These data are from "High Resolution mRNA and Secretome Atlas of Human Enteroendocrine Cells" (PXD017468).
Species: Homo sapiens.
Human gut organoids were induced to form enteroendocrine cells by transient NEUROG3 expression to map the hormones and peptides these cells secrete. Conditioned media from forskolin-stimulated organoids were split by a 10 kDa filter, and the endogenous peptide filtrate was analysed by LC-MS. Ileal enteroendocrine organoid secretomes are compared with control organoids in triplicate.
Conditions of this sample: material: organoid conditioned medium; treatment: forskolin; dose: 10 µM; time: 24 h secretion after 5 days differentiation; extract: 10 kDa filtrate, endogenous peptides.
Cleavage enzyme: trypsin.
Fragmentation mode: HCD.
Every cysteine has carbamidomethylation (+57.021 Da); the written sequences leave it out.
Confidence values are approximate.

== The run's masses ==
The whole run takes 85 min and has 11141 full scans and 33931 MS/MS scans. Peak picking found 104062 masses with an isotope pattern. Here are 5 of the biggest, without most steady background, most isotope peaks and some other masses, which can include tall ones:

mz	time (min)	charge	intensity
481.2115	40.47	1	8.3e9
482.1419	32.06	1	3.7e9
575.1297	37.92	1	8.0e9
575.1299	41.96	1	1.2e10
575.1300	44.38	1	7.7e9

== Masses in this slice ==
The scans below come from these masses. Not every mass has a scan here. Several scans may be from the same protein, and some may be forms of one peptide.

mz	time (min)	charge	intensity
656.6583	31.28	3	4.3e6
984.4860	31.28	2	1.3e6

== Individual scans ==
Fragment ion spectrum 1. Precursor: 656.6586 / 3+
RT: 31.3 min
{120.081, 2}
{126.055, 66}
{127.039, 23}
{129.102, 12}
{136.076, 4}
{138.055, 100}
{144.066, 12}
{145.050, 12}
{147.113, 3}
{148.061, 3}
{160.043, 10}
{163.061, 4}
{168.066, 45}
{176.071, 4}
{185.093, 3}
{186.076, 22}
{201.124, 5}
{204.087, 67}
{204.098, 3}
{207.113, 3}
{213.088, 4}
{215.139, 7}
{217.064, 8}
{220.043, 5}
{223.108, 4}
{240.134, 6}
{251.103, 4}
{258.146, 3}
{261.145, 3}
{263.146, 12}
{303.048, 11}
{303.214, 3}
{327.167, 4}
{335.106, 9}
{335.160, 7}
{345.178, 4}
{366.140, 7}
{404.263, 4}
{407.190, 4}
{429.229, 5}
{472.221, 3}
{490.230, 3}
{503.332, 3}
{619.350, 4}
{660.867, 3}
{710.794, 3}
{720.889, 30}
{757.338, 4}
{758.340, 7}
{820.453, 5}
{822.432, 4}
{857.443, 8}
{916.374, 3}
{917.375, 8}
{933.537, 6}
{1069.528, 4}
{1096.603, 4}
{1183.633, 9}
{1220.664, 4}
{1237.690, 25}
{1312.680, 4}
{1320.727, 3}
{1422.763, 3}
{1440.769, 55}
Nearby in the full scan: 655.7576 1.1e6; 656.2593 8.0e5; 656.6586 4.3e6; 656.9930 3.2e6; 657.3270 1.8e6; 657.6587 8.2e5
Rank 1: GSLSYLN[+730.2644]VTRK
Confidence: high
Source protein: Cathepsin D (CTSD, P07339)
Ions assigned:
* 129.10 = y1-H2O
* 136.08 = immonium Y
* 138.06 = HexNAc fragment oxonium
* 144.07 = HexNAc fragment oxonium
* 147.11 = y1
* 168.07 = HexNAc-2H2O oxonium
* 186.08 = HexNAc-H2O oxonium
* 201.12 = internal-SL
* 204.09 = HexNAc oxonium
* 223.11 = internal-SY-CO
* 240.13 = b3-H2O
* 251.10 = internal-SY
* 258.15 = b3
* 303.21 = y2
* 327.17 = b4-H2O
* 345.18 = b4
* 366.14 = HexHexNAc oxonium
* 404.26 = y3
* 490.23 = b5-H2O
* 503.33 = y4
* 619.35 = Y0^2+
* 720.89 = Y1^2+
* 822.43 = Y2^2+
* 1237.69 = Y0
* 1440.77 = Y1

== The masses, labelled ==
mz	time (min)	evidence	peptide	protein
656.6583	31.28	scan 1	GSLSYLN[+730.2644]VTRK	CTSD
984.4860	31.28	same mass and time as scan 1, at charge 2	GSLSYLN[+730.2644]VTRK	CTSD